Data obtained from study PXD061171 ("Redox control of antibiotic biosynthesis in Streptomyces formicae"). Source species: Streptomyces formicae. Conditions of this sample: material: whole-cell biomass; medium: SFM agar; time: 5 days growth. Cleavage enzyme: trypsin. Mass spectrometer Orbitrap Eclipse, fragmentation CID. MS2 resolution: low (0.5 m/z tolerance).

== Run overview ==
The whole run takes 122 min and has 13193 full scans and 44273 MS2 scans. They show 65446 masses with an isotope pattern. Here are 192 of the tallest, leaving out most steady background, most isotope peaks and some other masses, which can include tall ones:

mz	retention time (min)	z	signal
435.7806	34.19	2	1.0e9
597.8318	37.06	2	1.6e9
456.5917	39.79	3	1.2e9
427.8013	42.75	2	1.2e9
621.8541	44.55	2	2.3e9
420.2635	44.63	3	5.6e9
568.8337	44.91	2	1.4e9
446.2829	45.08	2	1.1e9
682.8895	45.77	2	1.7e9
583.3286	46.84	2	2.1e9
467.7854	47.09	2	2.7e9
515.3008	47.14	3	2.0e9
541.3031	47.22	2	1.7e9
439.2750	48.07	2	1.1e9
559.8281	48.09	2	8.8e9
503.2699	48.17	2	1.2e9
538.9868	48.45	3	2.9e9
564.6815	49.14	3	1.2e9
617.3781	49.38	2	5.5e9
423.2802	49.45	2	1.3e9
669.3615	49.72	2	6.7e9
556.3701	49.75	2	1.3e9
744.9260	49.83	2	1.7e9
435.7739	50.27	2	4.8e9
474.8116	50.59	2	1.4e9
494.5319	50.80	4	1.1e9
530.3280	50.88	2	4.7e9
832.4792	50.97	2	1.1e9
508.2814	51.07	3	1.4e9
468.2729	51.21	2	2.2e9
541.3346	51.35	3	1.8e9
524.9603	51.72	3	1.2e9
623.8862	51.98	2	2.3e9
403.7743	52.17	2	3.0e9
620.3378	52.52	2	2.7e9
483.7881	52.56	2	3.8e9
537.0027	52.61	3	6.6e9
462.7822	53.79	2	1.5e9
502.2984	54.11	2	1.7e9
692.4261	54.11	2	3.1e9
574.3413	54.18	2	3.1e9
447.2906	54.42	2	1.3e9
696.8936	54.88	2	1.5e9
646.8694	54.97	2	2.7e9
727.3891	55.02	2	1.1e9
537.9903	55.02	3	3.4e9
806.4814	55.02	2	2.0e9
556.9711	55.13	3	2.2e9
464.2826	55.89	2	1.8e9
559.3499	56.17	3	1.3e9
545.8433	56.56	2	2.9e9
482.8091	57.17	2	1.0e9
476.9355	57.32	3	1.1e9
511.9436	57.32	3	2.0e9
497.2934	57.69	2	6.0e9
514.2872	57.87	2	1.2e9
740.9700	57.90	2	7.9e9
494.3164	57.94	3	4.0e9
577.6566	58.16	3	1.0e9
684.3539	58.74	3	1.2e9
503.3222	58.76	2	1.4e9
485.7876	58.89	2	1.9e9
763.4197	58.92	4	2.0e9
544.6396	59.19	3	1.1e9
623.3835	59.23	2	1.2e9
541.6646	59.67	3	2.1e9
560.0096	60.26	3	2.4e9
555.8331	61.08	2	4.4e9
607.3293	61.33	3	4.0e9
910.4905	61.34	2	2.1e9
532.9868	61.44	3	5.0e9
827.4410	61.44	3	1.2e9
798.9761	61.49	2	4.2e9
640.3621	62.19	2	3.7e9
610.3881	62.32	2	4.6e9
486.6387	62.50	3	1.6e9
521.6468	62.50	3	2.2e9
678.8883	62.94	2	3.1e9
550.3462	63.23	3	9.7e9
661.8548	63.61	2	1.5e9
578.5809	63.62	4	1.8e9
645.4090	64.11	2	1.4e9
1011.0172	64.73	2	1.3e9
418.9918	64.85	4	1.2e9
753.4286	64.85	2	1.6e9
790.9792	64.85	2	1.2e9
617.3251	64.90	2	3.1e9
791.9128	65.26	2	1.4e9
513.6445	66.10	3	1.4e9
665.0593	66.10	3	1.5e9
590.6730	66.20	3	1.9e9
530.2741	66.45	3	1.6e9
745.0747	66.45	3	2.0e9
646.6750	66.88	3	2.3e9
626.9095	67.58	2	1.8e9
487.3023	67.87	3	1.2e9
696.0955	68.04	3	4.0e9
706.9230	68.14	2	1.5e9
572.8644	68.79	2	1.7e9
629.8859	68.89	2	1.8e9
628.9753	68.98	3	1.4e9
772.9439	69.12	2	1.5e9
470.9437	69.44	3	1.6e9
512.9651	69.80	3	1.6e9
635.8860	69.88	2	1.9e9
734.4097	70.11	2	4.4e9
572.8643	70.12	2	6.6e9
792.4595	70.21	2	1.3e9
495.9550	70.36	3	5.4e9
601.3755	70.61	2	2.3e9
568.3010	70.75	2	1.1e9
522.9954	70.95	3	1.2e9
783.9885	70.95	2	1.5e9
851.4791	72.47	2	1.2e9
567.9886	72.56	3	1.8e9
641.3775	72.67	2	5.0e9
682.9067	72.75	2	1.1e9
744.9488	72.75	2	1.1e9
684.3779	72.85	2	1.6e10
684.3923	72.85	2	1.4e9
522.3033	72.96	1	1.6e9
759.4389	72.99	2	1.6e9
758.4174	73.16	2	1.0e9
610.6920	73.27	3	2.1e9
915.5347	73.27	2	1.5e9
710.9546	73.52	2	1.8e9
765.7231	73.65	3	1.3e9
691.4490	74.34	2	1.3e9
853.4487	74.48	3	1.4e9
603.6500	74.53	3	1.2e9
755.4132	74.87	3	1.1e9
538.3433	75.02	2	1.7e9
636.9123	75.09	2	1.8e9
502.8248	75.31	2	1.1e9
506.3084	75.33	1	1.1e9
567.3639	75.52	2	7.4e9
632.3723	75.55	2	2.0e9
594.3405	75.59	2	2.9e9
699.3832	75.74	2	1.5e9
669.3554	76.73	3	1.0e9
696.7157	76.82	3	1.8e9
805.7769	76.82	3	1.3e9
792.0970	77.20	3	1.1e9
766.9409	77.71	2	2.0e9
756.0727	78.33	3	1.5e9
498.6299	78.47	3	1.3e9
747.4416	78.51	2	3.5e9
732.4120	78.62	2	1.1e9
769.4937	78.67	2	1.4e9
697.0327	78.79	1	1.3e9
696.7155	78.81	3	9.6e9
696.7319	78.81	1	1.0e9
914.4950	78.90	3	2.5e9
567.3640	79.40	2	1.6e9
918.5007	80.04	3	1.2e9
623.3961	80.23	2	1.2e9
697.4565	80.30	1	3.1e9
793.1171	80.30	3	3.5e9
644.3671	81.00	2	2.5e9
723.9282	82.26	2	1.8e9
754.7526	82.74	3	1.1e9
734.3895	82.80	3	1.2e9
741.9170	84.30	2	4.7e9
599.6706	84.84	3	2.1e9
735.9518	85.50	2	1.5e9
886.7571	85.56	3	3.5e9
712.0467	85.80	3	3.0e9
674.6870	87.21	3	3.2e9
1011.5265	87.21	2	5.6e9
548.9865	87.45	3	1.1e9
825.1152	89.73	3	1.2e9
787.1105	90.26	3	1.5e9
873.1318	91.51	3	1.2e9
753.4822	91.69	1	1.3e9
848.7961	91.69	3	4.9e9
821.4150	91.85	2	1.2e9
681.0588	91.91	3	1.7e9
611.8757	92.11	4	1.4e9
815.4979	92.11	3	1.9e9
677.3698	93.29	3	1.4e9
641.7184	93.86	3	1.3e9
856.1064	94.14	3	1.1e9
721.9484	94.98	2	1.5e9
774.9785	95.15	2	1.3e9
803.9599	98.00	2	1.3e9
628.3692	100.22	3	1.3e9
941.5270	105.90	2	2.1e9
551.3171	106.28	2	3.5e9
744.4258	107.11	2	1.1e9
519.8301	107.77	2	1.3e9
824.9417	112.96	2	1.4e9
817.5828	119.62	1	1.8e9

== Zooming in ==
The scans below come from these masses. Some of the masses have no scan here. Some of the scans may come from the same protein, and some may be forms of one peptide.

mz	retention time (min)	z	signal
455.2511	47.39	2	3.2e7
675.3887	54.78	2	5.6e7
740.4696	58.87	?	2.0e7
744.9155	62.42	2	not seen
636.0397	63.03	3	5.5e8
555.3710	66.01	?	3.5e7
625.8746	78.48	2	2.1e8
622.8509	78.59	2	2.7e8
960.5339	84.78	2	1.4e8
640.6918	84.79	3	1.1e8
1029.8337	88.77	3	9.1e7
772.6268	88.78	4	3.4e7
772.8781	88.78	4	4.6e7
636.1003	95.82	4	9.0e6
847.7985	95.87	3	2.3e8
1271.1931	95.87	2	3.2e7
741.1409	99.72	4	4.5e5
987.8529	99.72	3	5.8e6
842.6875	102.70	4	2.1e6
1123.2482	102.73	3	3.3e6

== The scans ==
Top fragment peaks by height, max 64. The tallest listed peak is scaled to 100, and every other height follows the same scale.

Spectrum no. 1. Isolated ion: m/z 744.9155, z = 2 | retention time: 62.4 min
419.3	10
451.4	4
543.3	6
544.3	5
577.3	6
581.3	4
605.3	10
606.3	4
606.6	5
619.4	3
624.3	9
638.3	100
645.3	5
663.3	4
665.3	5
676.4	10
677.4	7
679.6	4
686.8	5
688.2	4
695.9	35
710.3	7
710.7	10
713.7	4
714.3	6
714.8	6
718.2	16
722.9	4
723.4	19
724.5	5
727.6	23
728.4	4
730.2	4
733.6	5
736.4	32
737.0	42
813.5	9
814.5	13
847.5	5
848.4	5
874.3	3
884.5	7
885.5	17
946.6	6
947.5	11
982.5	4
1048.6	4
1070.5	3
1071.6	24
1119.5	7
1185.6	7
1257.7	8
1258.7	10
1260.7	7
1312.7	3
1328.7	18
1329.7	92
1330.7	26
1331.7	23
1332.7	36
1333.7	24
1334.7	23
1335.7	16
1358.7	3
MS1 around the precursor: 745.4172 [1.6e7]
Ion assignments:
- b1, 419.3
- y5, 543.3
- a2, 577.3
- b2, 605.3
- b2 isotope, 606.3
- y6-H2O, 624.3
- b9++, 638.3
- b3, 676.4
- b4, 733.6
- y8, 813.5
- b5, 847.5
- y9, 884.5
- b6, 946.6
- y10, 1070.5
- b9-NH3, 1257.7
Possible sequences:
#1 [TMTpro]-NWAGNVTARPV: 99%
Source protein: FAD-dependent oxidoreductase (KY5_5986c, A0A291QHP9)

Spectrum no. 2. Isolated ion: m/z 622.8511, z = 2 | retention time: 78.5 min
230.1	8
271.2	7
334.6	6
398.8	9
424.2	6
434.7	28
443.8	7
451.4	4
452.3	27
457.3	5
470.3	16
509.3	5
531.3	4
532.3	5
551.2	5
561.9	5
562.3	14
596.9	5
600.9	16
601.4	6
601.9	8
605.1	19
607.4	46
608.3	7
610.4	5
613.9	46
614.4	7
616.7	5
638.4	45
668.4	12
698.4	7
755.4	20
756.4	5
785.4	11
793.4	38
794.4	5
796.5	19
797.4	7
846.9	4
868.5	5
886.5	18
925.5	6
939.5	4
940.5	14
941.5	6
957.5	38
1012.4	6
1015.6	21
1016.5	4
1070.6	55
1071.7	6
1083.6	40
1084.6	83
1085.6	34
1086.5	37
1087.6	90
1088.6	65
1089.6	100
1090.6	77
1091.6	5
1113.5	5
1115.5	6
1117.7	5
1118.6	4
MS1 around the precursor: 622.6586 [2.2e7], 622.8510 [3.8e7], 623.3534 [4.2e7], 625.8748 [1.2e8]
Ion assignments:
- y2-NH3, 271.2
- b1, 452.3
- b2, 509.3
- y5, 607.4
- y5 isotope, 608.3
- a3, 610.4
- precursor-H2O++, 613.9
- b3, 638.4
- b4, 785.4
- y7, 793.4
- y7 isotope, 794.4
- b5-H2O, 868.5
- b5, 886.5
- b6-H2O, 939.5
- b6-NH3, 940.5
- b6-NH3 isotope, 941.5
- b6, 957.5
- b7, 1070.6
- b7 isotope, 1071.7
Possible sequences:
#1 [TMTpro]-FGEFTALR: 99%
Source protein: FAD-dependent oxidoreductase (KY5_5986c, A0A291QHP9)

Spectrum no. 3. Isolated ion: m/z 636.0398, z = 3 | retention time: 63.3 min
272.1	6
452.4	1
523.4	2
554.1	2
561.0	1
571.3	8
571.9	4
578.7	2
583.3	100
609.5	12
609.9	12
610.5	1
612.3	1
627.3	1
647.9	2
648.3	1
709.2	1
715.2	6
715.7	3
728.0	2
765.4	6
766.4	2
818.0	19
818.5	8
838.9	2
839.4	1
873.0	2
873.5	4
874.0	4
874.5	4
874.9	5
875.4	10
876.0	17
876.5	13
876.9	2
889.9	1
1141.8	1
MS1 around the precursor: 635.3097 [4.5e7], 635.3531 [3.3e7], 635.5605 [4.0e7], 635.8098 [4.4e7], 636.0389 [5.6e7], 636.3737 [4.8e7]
Ion assignments:
- y2, 272.1
- y7++, 571.3
- y5, 612.3
- b6++, 647.9
- b4, 765.4
- b4 isotope, 766.4
- b9++, 818.0
Possible sequences:
#1 [TMTpro]-FAIEPK[TMTpro]PNEPR: 90%
Source protein: Xylose isomerase (xylA, A0A291Q1V4)

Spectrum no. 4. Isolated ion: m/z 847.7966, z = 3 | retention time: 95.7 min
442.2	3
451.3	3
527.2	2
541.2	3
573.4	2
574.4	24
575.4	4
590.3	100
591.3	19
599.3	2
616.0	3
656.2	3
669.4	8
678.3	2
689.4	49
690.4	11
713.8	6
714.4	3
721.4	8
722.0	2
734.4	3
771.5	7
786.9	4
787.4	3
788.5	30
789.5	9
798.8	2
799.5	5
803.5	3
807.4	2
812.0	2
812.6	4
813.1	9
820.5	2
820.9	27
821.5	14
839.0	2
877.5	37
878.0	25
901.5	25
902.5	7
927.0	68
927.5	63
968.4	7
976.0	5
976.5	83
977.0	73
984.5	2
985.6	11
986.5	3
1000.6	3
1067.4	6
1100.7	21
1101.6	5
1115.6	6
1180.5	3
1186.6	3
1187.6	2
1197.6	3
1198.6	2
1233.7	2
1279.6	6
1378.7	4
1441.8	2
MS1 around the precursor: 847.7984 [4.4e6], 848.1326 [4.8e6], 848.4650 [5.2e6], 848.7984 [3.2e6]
Ion assignments:
- y9++, 451.3
- b3, 574.4
- b3 isotope, 575.4
- y6, 590.3
- y6 isotope, 591.3
- b11-H2O++, 669.4
- y7, 689.4
- y7 isotope, 690.4
- y15++, 721.4
- y8, 788.5
- y8 isotope, 789.5
- b6, 799.5
- b14-H2O++, 812.0
- b14++, 820.9
- b15++, 877.5
- y9, 901.5
- y9 isotope, 902.5
- b16++, 927.0
- b17++, 976.5
- y20++, 984.5
- b7, 985.6
- b7 isotope, 986.5
- y10, 1000.6
- b8, 1100.7
- b8 isotope, 1101.6
- y11, 1115.6
- y12, 1186.6
- y12 isotope, 1187.6
- b9, 1197.6
- b9 isotope, 1198.6
- y15, 1441.8
Possible sequences:
#1 [TMTpro]-VAVPGAWDPSAADVIVVPGGGFR: 99%
Source protein: ThiJ/PfpI family protein (KY5_7926c, A0A291QN69)

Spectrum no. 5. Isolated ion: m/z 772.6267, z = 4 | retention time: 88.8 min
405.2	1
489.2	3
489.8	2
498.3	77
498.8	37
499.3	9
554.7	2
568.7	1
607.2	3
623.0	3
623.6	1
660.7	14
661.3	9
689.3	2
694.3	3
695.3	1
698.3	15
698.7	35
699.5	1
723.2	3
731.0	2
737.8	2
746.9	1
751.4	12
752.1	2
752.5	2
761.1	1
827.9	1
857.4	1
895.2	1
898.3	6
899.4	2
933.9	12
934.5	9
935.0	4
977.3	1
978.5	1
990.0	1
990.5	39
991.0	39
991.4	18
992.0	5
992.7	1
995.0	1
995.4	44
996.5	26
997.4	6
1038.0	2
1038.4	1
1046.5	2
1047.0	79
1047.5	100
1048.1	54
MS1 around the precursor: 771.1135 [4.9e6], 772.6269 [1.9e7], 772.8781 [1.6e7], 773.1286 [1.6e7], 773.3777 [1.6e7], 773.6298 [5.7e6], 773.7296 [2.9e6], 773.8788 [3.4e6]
Ion assignments:
- b2, 489.2
- y9++, 498.3
- y5, 607.2
- a4, 661.3
- y6, 694.3
- y6 isotope, 695.3
- y7, 751.4
- y8, 898.3
- y8 isotope, 899.4
- b15++, 933.9
- b16++, 990.5
- y9, 995.4
- y9 isotope, 996.5
- b17++, 1047.5
Possible sequences:
#1 [TMTpro]-LAEAGAYGVTFHDDDLIPFGSSDTER: 99%
Source protein: Xylose isomerase (xylA, A0A291Q1V4)

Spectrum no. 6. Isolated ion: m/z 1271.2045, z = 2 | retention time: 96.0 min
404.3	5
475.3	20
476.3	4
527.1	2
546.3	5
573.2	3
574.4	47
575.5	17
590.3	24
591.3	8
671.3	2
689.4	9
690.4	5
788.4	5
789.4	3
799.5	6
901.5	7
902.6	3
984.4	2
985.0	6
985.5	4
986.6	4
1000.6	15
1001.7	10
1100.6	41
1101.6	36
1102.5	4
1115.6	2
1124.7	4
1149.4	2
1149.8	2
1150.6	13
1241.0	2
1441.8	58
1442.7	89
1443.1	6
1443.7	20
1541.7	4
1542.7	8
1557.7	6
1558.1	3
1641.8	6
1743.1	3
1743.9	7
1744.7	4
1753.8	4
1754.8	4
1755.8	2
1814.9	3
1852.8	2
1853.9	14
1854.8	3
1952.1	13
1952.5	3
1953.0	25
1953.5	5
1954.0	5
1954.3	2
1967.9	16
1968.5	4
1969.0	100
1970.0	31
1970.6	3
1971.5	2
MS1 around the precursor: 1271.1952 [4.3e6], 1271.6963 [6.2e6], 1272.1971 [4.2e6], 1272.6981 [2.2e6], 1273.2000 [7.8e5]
The same neutral mass as scan 4, in a different charge state and at about the same time. Recurring here: scan 4's b8, y6, y7, y8, y9, y10, y11 and y15.
Ion assignments:
- b1, 404.3
- b2, 475.3
- a3, 546.3
- y6-NH3, 573.2
- b3, 574.4
- b3 isotope, 575.5
- y6, 590.3
- y6 isotope, 591.3
- y7, 689.4
- y7 isotope, 690.4
- y8, 788.4
- y8 isotope, 789.4
- b6, 799.5
- y9, 901.5
- y9 isotope, 902.6
- b7, 985.5
- y10, 1000.6
- y10 isotope, 1001.7
- b8, 1100.6
- y11, 1115.6
- y15, 1441.8
- b13, 1541.7
- y19-NH3, 1853.9
- y19-NH3 isotope, 1854.8
- b17, 1952.1
- y20, 1967.9
Possible sequences:
#1 [TMTpro]-VAVPGAWDPSAADVIVVPGGGFR: 90%
Source protein: ThiJ/PfpI family protein (KY5_7926c, A0A291QN69)

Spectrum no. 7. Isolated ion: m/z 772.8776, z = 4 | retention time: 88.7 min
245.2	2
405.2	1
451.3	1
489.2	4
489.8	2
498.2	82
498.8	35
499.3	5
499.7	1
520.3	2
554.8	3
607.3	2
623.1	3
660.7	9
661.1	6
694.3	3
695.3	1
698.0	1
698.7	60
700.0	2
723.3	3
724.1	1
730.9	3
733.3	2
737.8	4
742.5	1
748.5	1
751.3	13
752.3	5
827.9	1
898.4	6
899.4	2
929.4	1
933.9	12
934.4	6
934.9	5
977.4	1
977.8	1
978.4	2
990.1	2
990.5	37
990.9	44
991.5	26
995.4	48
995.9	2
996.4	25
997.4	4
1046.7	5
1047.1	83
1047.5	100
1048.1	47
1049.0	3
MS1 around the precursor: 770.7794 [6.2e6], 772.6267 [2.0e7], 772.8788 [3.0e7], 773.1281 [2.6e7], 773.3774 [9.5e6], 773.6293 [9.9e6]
Ion assignments:
- y9++, 498.2
- y10++, 554.8
- y6, 694.3
- y6 isotope, 695.3
- y7, 751.3
- y7 isotope, 752.3
- y8, 898.4
- y8 isotope, 899.4
- b15++, 933.9
- b16++, 990.9
- y9, 995.4
- b17++, 1047.1
Possible sequences:
#1 [TMTpro]-LAEAGAYGVTFHDDDLIPFGSSDTER via the M+1 peak: 90%
Source protein: Xylose isomerase (xylA, A0A291Q1V4)

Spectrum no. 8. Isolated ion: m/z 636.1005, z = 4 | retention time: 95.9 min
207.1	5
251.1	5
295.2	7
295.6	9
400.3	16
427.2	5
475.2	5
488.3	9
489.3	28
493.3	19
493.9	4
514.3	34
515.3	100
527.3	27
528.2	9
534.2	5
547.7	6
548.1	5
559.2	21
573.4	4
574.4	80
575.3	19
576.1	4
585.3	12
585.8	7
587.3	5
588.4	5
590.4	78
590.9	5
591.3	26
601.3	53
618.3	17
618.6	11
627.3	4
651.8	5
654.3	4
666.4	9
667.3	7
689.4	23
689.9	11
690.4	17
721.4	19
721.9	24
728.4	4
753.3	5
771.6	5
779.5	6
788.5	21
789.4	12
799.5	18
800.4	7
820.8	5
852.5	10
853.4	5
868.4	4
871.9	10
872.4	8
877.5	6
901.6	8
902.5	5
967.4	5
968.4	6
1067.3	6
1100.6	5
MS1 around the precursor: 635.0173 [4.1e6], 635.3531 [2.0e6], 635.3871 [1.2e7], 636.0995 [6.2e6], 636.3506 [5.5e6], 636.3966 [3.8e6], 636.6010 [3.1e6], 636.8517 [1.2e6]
Same neutral mass as scan 4, in a different charge state and at about the same time. Recurring here: that scan's b6, b8, b15++, y6, y7, y8, y9 and y15++.
Ion assignments:
- y6++, 295.6
- b6++, 400.3
- y5, 493.3
- b3, 574.4
- b3 isotope, 575.3
- y6, 590.4
- y7, 689.4
- y15++, 721.4
- b5, 728.4
- y8, 788.5
- y8 isotope, 789.4
- b6, 799.5
- b6 isotope, 800.4
- y17++, 871.9
- b15++, 877.5
- y9, 901.6
- y9 isotope, 902.5
- b8, 1100.6
Possible sequences:
#1 [TMTpro]-VAVPGAWDPSAADVIVVPGGGFR: 90%
Source protein: ThiJ/PfpI family protein (KY5_7926c, A0A291QN69)

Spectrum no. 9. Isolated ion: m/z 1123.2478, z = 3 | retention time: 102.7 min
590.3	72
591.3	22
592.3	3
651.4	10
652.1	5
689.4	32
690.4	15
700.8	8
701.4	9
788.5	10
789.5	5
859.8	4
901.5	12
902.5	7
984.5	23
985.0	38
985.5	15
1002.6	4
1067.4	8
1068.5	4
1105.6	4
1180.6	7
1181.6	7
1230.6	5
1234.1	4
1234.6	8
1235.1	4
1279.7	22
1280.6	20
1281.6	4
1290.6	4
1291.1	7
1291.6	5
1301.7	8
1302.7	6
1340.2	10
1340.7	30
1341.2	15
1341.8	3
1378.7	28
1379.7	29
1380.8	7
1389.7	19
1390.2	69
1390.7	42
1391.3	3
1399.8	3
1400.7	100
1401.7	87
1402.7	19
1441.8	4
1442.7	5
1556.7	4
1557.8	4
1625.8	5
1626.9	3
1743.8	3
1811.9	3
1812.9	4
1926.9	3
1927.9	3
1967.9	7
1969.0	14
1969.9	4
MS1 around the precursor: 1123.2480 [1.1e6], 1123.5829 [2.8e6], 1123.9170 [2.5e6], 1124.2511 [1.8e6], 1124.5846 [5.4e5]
Against scan 6, this peptide measures about 826.33 Da heavier. The peaks in common include that scan's y6, y7, y8, y9, y15 and y20. Moved by the same mass: scan 6's b1 to 1230.6 (b9 here), b2 to 1301.7 (b10 here), b3 to 1400.7 (b11 here), b6 to 1625.8 (b14 here), b7 to 1811.9 (b15 here).
Ion assignments:
- y6, 590.3
- y6 isotope, 591.3
- b10++, 651.4
- y7, 689.4
- y7 isotope, 690.4
- y8, 788.5
- y8 isotope, 789.5
- y9, 901.5
- y9 isotope, 902.5
- y20++, 985.0
- b9, 1230.6
- b22++, 1234.1
- b23++, 1290.6
- b10, 1301.7
- b10 isotope, 1302.7
- b24++, 1340.7
- b25++, 1390.2
- b11, 1400.7
- b11 isotope, 1401.7
- y15, 1441.8
- y16, 1556.7
- y16 isotope, 1557.8
- b14, 1625.8
- b14 isotope, 1626.9
- b15, 1811.9
- b15 isotope, 1812.9
- b16, 1926.9
- b16 isotope, 1927.9
- y20, 1967.9
Possible sequences:
#1 [TMTpro]-FTASFGTDVAVPGAWDPSAADVIVVPGGGFR: 90%
Source protein: ThiJ/PfpI family protein (KY5_7926c, A0A291QN69)

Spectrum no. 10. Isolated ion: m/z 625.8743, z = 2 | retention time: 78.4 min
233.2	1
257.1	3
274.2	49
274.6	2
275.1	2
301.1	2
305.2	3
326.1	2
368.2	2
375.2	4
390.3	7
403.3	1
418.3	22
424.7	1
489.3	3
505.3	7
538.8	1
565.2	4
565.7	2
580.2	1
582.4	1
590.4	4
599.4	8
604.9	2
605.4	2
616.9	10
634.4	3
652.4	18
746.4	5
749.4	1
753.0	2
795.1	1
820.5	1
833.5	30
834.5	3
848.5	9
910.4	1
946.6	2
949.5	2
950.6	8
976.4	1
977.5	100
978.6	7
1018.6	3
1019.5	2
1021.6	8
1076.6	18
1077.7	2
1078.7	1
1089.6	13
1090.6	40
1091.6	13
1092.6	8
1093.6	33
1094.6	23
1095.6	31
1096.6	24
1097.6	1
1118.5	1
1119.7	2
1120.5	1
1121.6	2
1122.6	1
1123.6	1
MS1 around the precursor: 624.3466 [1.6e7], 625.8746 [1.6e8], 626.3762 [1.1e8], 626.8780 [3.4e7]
Ion assignments:
- y2-NH3, 257.1
- y2, 274.2
- a1, 390.3
- y3, 403.3
- b1, 418.3
- b2, 505.3
- y5, 599.4
- precursor-H2O++, 616.9
- b3-H2O, 634.4
- b3, 652.4
- y6, 746.4
- y7, 833.5
- y7 isotope, 834.5
- b5, 848.5
- a6, 949.5
- b6, 977.5
- b6 isotope, 978.6
- b7, 1076.6
- b7 isotope, 1077.7
Possible sequences:
#1 [TMTpro]-ISFPVEVR: 99%
Source protein: FAD-dependent oxidoreductase (KY5_5986c, A0A291QHP9)

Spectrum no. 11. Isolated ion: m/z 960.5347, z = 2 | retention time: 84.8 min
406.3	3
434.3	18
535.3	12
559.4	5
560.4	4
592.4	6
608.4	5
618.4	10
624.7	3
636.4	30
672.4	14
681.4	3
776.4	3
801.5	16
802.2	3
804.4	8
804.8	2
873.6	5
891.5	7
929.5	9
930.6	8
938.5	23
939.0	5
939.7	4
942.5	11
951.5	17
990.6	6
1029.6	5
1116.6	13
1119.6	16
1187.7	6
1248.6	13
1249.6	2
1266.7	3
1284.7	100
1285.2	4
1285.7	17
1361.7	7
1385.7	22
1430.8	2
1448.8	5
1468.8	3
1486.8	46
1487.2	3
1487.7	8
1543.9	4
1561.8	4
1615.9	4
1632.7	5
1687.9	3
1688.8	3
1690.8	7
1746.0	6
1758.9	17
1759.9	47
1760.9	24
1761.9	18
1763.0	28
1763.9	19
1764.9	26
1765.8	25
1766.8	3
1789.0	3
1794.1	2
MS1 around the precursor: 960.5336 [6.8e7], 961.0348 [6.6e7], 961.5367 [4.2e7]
Ion assignments:
- a1, 406.3
- b1, 434.3
- b2, 535.3
- y5, 559.4
- a3, 608.4
- b3-H2O, 618.4
- b3, 636.4
- y6, 672.4
- a5, 776.4
- y7, 801.5
- b5, 804.4
- b6-H2O, 873.6
- b6, 891.5
- precursor-H2O++, 951.5
- b7, 990.6
- y9, 1029.6
- y10, 1116.6
- b8, 1119.6
- y11, 1187.7
- b9, 1248.6
- b9 isotope, 1249.6
- y12-H2O, 1266.7
- y12, 1284.7
- b10, 1361.7
- y13, 1385.7
- b11-H2O, 1430.8
- b11, 1448.8
- y14-H2O, 1468.8
- y14, 1486.8
- b12-H2O, 1543.9
- b12, 1561.8
- b13-NH3, 1615.9
- b13, 1632.7
- b14, 1746.0
Possible sequences:
#1 [TMTpro]-ETTPASVEELSLALR: 99%
Source protein: FAD-dependent oxidoreductase (KY5_5986c, A0A291QHP9)

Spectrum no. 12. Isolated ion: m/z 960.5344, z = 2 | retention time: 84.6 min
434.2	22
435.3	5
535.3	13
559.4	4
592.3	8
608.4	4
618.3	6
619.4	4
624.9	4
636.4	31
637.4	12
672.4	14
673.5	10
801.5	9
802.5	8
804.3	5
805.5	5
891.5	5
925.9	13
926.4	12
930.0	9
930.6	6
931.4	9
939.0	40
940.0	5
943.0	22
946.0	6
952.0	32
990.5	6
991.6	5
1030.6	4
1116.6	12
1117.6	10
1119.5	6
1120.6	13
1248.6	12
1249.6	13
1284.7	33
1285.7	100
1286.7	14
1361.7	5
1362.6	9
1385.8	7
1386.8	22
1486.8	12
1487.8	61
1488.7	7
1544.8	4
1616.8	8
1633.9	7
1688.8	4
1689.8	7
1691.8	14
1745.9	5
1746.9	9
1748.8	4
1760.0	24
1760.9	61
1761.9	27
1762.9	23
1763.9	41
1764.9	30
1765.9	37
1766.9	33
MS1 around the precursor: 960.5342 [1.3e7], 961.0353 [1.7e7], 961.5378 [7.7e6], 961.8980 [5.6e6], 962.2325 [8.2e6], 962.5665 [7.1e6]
The same precursor as scan 11 and at about the same time. Recurring here: scan 11's b14, y5, y6, y7, y10, y12, y13 and y14.
Ion assignments:
- b1, 434.2
- b1 isotope, 435.3
- b2, 535.3
- y5, 559.4
- a3, 608.4
- b3-H2O, 618.3
- b3, 636.4
- b3 isotope, 637.4
- y6, 672.4
- y7, 801.5
- b5, 804.3
- b6, 891.5
- y8, 930.6
- b7, 990.5
- y10, 1116.6
- y10 isotope, 1117.6
- b8, 1119.5
- b9, 1248.6
- y12, 1284.7
- b10, 1361.7
- y13, 1385.8
- y14, 1486.8
- b12-NH3, 1544.8
- b14, 1745.9
Possible sequences:
#1 [TMTpro]-ETTPASVEELSLALR: 99%
Source protein: FAD-dependent oxidoreductase (KY5_5986c, A0A291QHP9)

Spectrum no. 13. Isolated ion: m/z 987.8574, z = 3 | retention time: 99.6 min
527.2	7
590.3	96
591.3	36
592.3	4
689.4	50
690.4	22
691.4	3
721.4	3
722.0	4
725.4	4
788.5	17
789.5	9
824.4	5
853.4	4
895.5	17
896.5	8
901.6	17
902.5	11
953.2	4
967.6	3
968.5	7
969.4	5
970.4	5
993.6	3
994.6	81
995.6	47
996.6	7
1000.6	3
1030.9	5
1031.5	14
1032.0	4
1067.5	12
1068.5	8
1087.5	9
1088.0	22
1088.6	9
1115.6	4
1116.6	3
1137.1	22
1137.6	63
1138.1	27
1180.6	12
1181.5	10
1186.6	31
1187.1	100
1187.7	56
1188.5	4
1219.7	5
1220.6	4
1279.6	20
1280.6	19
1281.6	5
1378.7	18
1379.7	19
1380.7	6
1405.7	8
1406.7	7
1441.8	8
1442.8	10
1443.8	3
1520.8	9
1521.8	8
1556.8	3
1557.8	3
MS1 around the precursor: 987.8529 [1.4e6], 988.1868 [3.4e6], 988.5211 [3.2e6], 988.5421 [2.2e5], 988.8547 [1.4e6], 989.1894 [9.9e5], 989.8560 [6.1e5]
Compared with scan 9, this peptide measures about 406.17 Da lighter. The peaks in common include scan 9's y6, y7, y8, y9, y15 and y16. Shifted by that mass: scan 9's b9 to 824.4 (b5 here), b10 to 895.5 (b6 here), b11 to 994.6 (b7 here), b14 to 1219.7 (b10 here), b15 to 1405.7 (b11 here).
Ion assignments:
- y6, 590.3
- y6 isotope, 591.3
- y7, 689.4
- y7 isotope, 690.4
- y15++, 721.4
- b4, 725.4
- y8, 788.5
- y8 isotope, 789.5
- b5, 824.4
- b6, 895.5
- b6 isotope, 896.5
- y9, 901.6
- y9 isotope, 902.5
- b7, 994.6
- b7 isotope, 995.6
- y10, 1000.6
- b18++, 1031.5
- b19++, 1088.0
- y11, 1115.6
- y11 isotope, 1116.6
- b20++, 1137.6
- y12, 1186.6
- b10, 1219.7
- b10 isotope, 1220.6
- b11, 1405.7
- b11 isotope, 1406.7
- y15, 1441.8
- b12, 1520.8
- b12 isotope, 1521.8
- y16, 1556.8
- y16 isotope, 1557.8
Possible sequences:
#1 [TMTpro]-FGTDVAVPGAWDPSAADVIVVPGGGFR: 90%
Source protein: ThiJ/PfpI family protein (KY5_7926c, A0A291QN69)

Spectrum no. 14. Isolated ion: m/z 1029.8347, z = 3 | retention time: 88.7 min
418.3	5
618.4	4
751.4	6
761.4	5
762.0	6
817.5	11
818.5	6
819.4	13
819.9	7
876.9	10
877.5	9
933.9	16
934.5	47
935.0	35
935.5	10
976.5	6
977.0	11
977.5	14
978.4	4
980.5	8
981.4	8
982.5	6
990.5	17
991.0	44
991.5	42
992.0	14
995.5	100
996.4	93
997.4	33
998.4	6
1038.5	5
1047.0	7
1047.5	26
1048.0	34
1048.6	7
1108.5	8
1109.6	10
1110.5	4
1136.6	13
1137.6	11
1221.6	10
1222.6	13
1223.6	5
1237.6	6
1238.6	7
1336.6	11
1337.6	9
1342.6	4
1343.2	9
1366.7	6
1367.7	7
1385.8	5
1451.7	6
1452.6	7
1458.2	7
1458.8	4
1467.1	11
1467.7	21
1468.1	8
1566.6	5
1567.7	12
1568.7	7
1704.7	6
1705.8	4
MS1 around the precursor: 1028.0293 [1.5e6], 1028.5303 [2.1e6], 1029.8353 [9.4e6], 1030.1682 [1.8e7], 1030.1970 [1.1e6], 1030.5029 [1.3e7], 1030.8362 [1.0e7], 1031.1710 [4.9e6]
The same neutral mass as scan 5, at another charge and at about the same time. The peaks in common include scan 5's b15++, b16++, b17++, y7 and y9.
Ion assignments:
- b1, 418.3
- b3, 618.4
- y7, 751.4
- b12++, 761.4
- b6, 817.5
- b6 isotope, 818.5
- b13++, 819.4
- b14++, 876.9
- b15++, 933.9
- y17++, 976.5
- y9-H2O, 977.5
- y9-H2O isotope, 978.4
- b7, 980.5
- b16++, 991.0
- y9, 995.5
- b17++, 1047.5
- y10, 1108.5
- b9, 1136.6
- b9 isotope, 1137.6
- y11, 1221.6
- b10, 1237.6
- y12, 1336.6
- y12 isotope, 1337.6
- b23++, 1342.6
- b11-H2O, 1366.7
- y13, 1451.7
- y14, 1566.6
Possible sequences:
#1 [TMTpro]-LAEAGAYGVTFHDDDLIPFGSSDTER: 99%
Source protein: Xylose isomerase (xylA, A0A291Q1V4)

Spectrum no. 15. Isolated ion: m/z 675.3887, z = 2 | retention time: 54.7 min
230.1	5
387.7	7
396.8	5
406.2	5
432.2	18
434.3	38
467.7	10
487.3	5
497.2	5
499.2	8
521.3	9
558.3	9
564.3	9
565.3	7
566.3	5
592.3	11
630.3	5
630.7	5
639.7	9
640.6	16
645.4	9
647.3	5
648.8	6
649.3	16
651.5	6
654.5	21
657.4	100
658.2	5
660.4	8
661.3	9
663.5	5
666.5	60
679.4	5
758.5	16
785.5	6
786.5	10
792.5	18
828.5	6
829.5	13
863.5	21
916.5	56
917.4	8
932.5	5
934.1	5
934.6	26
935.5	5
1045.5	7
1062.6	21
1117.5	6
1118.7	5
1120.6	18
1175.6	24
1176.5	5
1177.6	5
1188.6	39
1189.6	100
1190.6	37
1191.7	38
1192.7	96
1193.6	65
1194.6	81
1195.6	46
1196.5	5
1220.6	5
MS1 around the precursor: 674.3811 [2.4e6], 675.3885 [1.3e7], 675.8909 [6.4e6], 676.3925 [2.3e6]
Ion assignments:
- b1, 434.3
- y4, 487.3
- b2, 521.3
- y5, 558.3
- a3, 564.3
- b3, 592.3
- a4, 651.5
- y6-NH3, 654.5
- b4-H2O, 661.3
- precursor-H2O++, 666.5
- b4, 679.4
- y7, 758.5
- b5, 792.5
- y8, 829.5
- b6, 863.5
- y9, 916.5
- y9 isotope, 917.4
- b7, 934.6
- b7 isotope, 935.5
- b8-NH3, 1045.5
- b8, 1062.6
- b9, 1175.6
- b9 isotope, 1176.5
Possible sequences:
#1 [TMTpro]-ESASIAAQIR: 99%
Source protein: FAD-dependent oxidoreductase (KY5_5986c, A0A291QHP9)

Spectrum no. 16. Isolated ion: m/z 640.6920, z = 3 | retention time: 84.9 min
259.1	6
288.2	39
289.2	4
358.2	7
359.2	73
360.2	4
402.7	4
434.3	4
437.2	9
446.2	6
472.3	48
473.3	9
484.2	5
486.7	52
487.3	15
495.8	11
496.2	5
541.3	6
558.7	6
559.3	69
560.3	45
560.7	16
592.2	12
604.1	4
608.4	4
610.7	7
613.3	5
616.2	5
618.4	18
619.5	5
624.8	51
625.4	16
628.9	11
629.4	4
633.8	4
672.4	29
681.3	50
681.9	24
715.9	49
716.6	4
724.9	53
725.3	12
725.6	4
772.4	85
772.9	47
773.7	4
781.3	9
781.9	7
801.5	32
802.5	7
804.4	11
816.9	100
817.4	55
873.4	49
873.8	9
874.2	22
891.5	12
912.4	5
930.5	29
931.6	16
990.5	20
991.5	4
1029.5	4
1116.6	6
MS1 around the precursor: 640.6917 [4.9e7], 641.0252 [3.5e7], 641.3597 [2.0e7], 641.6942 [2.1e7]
The same neutral mass as scan 12, in a different charge state and at about the same time. The peaks in common include scan 12's b5, b6, b7, y5, y6, y7, y8 and y10.
Ion assignments:
- y2, 288.2
- y3, 359.2
- y3 isotope, 360.2
- b1, 434.3
- y4, 472.3
- y4 isotope, 473.3
- b7-H2O++, 486.7
- b7++, 495.8
- y5-H2O, 541.3
- y5, 559.3
- b8++, 560.7
- a3, 608.4
- b3-H2O, 618.4
- b3-H2O isotope, 619.5
- b9++, 624.8
- y12-H2O++, 633.8
- y6, 672.4
- b10++, 681.3
- b11-H2O++, 715.9
- b11++, 724.9
- b12-H2O++, 772.4
- b12++, 781.3
- y7, 801.5
- y7 isotope, 802.5
- b5, 804.4
- b13++, 816.9
- b14++, 873.8
- b6, 891.5
- y8, 930.5
- y8 isotope, 931.6
- b7, 990.5
- b7 isotope, 991.5
- y9, 1029.5
- y10, 1116.6
Possible sequences:
#1 [TMTpro]-ETTPASVEELSLALR: 99%
Source protein: FAD-dependent oxidoreductase (KY5_5986c, A0A291QHP9)

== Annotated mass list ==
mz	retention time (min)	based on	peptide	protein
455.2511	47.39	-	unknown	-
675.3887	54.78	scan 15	[TMTpro]-ESASIAAQIR	FAD-dependent oxidoreductase (A0A291QHP9)
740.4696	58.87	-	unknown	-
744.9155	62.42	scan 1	[TMTpro]-NWAGNVTARPV	FAD-dependent oxidoreductase (A0A291QHP9)
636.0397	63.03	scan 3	[TMTpro]-FAIEPK[TMTpro]PNEPR	xylA
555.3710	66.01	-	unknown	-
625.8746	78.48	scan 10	[TMTpro]-ISFPVEVR	FAD-dependent oxidoreductase (A0A291QHP9)
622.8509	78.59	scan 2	[TMTpro]-FGEFTALR	FAD-dependent oxidoreductase (A0A291QHP9)
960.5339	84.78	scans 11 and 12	[TMTpro]-ETTPASVEELSLALR	FAD-dependent oxidoreductase (A0A291QHP9)
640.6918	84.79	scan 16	[TMTpro]-ETTPASVEELSLALR	FAD-dependent oxidoreductase (A0A291QHP9)
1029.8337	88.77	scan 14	[TMTpro]-LAEAGAYGVTFHDDDLIPFGSSDTER	xylA
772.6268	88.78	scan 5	[TMTpro]-LAEAGAYGVTFHDDDLIPFGSSDTER	xylA
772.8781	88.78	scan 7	[TMTpro]-LAEAGAYGVTFHDDDLIPFGSSDTER via the M+1 peak	xylA
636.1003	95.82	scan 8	[TMTpro]-VAVPGAWDPSAADVIVVPGGGFR	ThiJ/PfpI family protein (A0A291QN69)
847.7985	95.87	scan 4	[TMTpro]-VAVPGAWDPSAADVIVVPGGGFR	ThiJ/PfpI family protein (A0A291QN69)
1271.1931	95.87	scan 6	[TMTpro]-VAVPGAWDPSAADVIVVPGGGFR	ThiJ/PfpI family protein (A0A291QN69)
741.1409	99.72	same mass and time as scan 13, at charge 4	[TMTpro]-FGTDVAVPGAWDPSAADVIVVPGGGFR	ThiJ/PfpI family protein (A0A291QN69)
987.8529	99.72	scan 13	[TMTpro]-FGTDVAVPGAWDPSAADVIVVPGGGFR	ThiJ/PfpI family protein (A0A291QN69)
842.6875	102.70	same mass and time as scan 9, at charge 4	[TMTpro]-FTASFGTDVAVPGAWDPSAADVIVVPGGGFR	ThiJ/PfpI family protein (A0A291QN69)
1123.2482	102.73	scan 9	[TMTpro]-FTASFGTDVAVPGAWDPSAADVIVVPGGGFR	ThiJ/PfpI family protein (A0A291QN69)

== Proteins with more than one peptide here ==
- Scans 1, 2, 10, 11, 12, 15 and 16: 5 peptides of FAD-dependent oxidoreductase (KY5_5986c, A0A291QHP9). These scans cover residues 20-30, 32-46, 140-149, 343-350 and 418-425 of its 445 residues.
- Scans 3, 5, 7 and 14: 2 peptides of Xylose isomerase (xylA, A0A291Q1V4). These scans cover residues 43-68 and 178-188 of its 388 residues.
- Scans 4, 6, 8, 9 and 13: 3 peptides of ThiJ/PfpI family protein (KY5_7926c, A0A291QN69). These scans cover residues 79-109 of its 235 residues.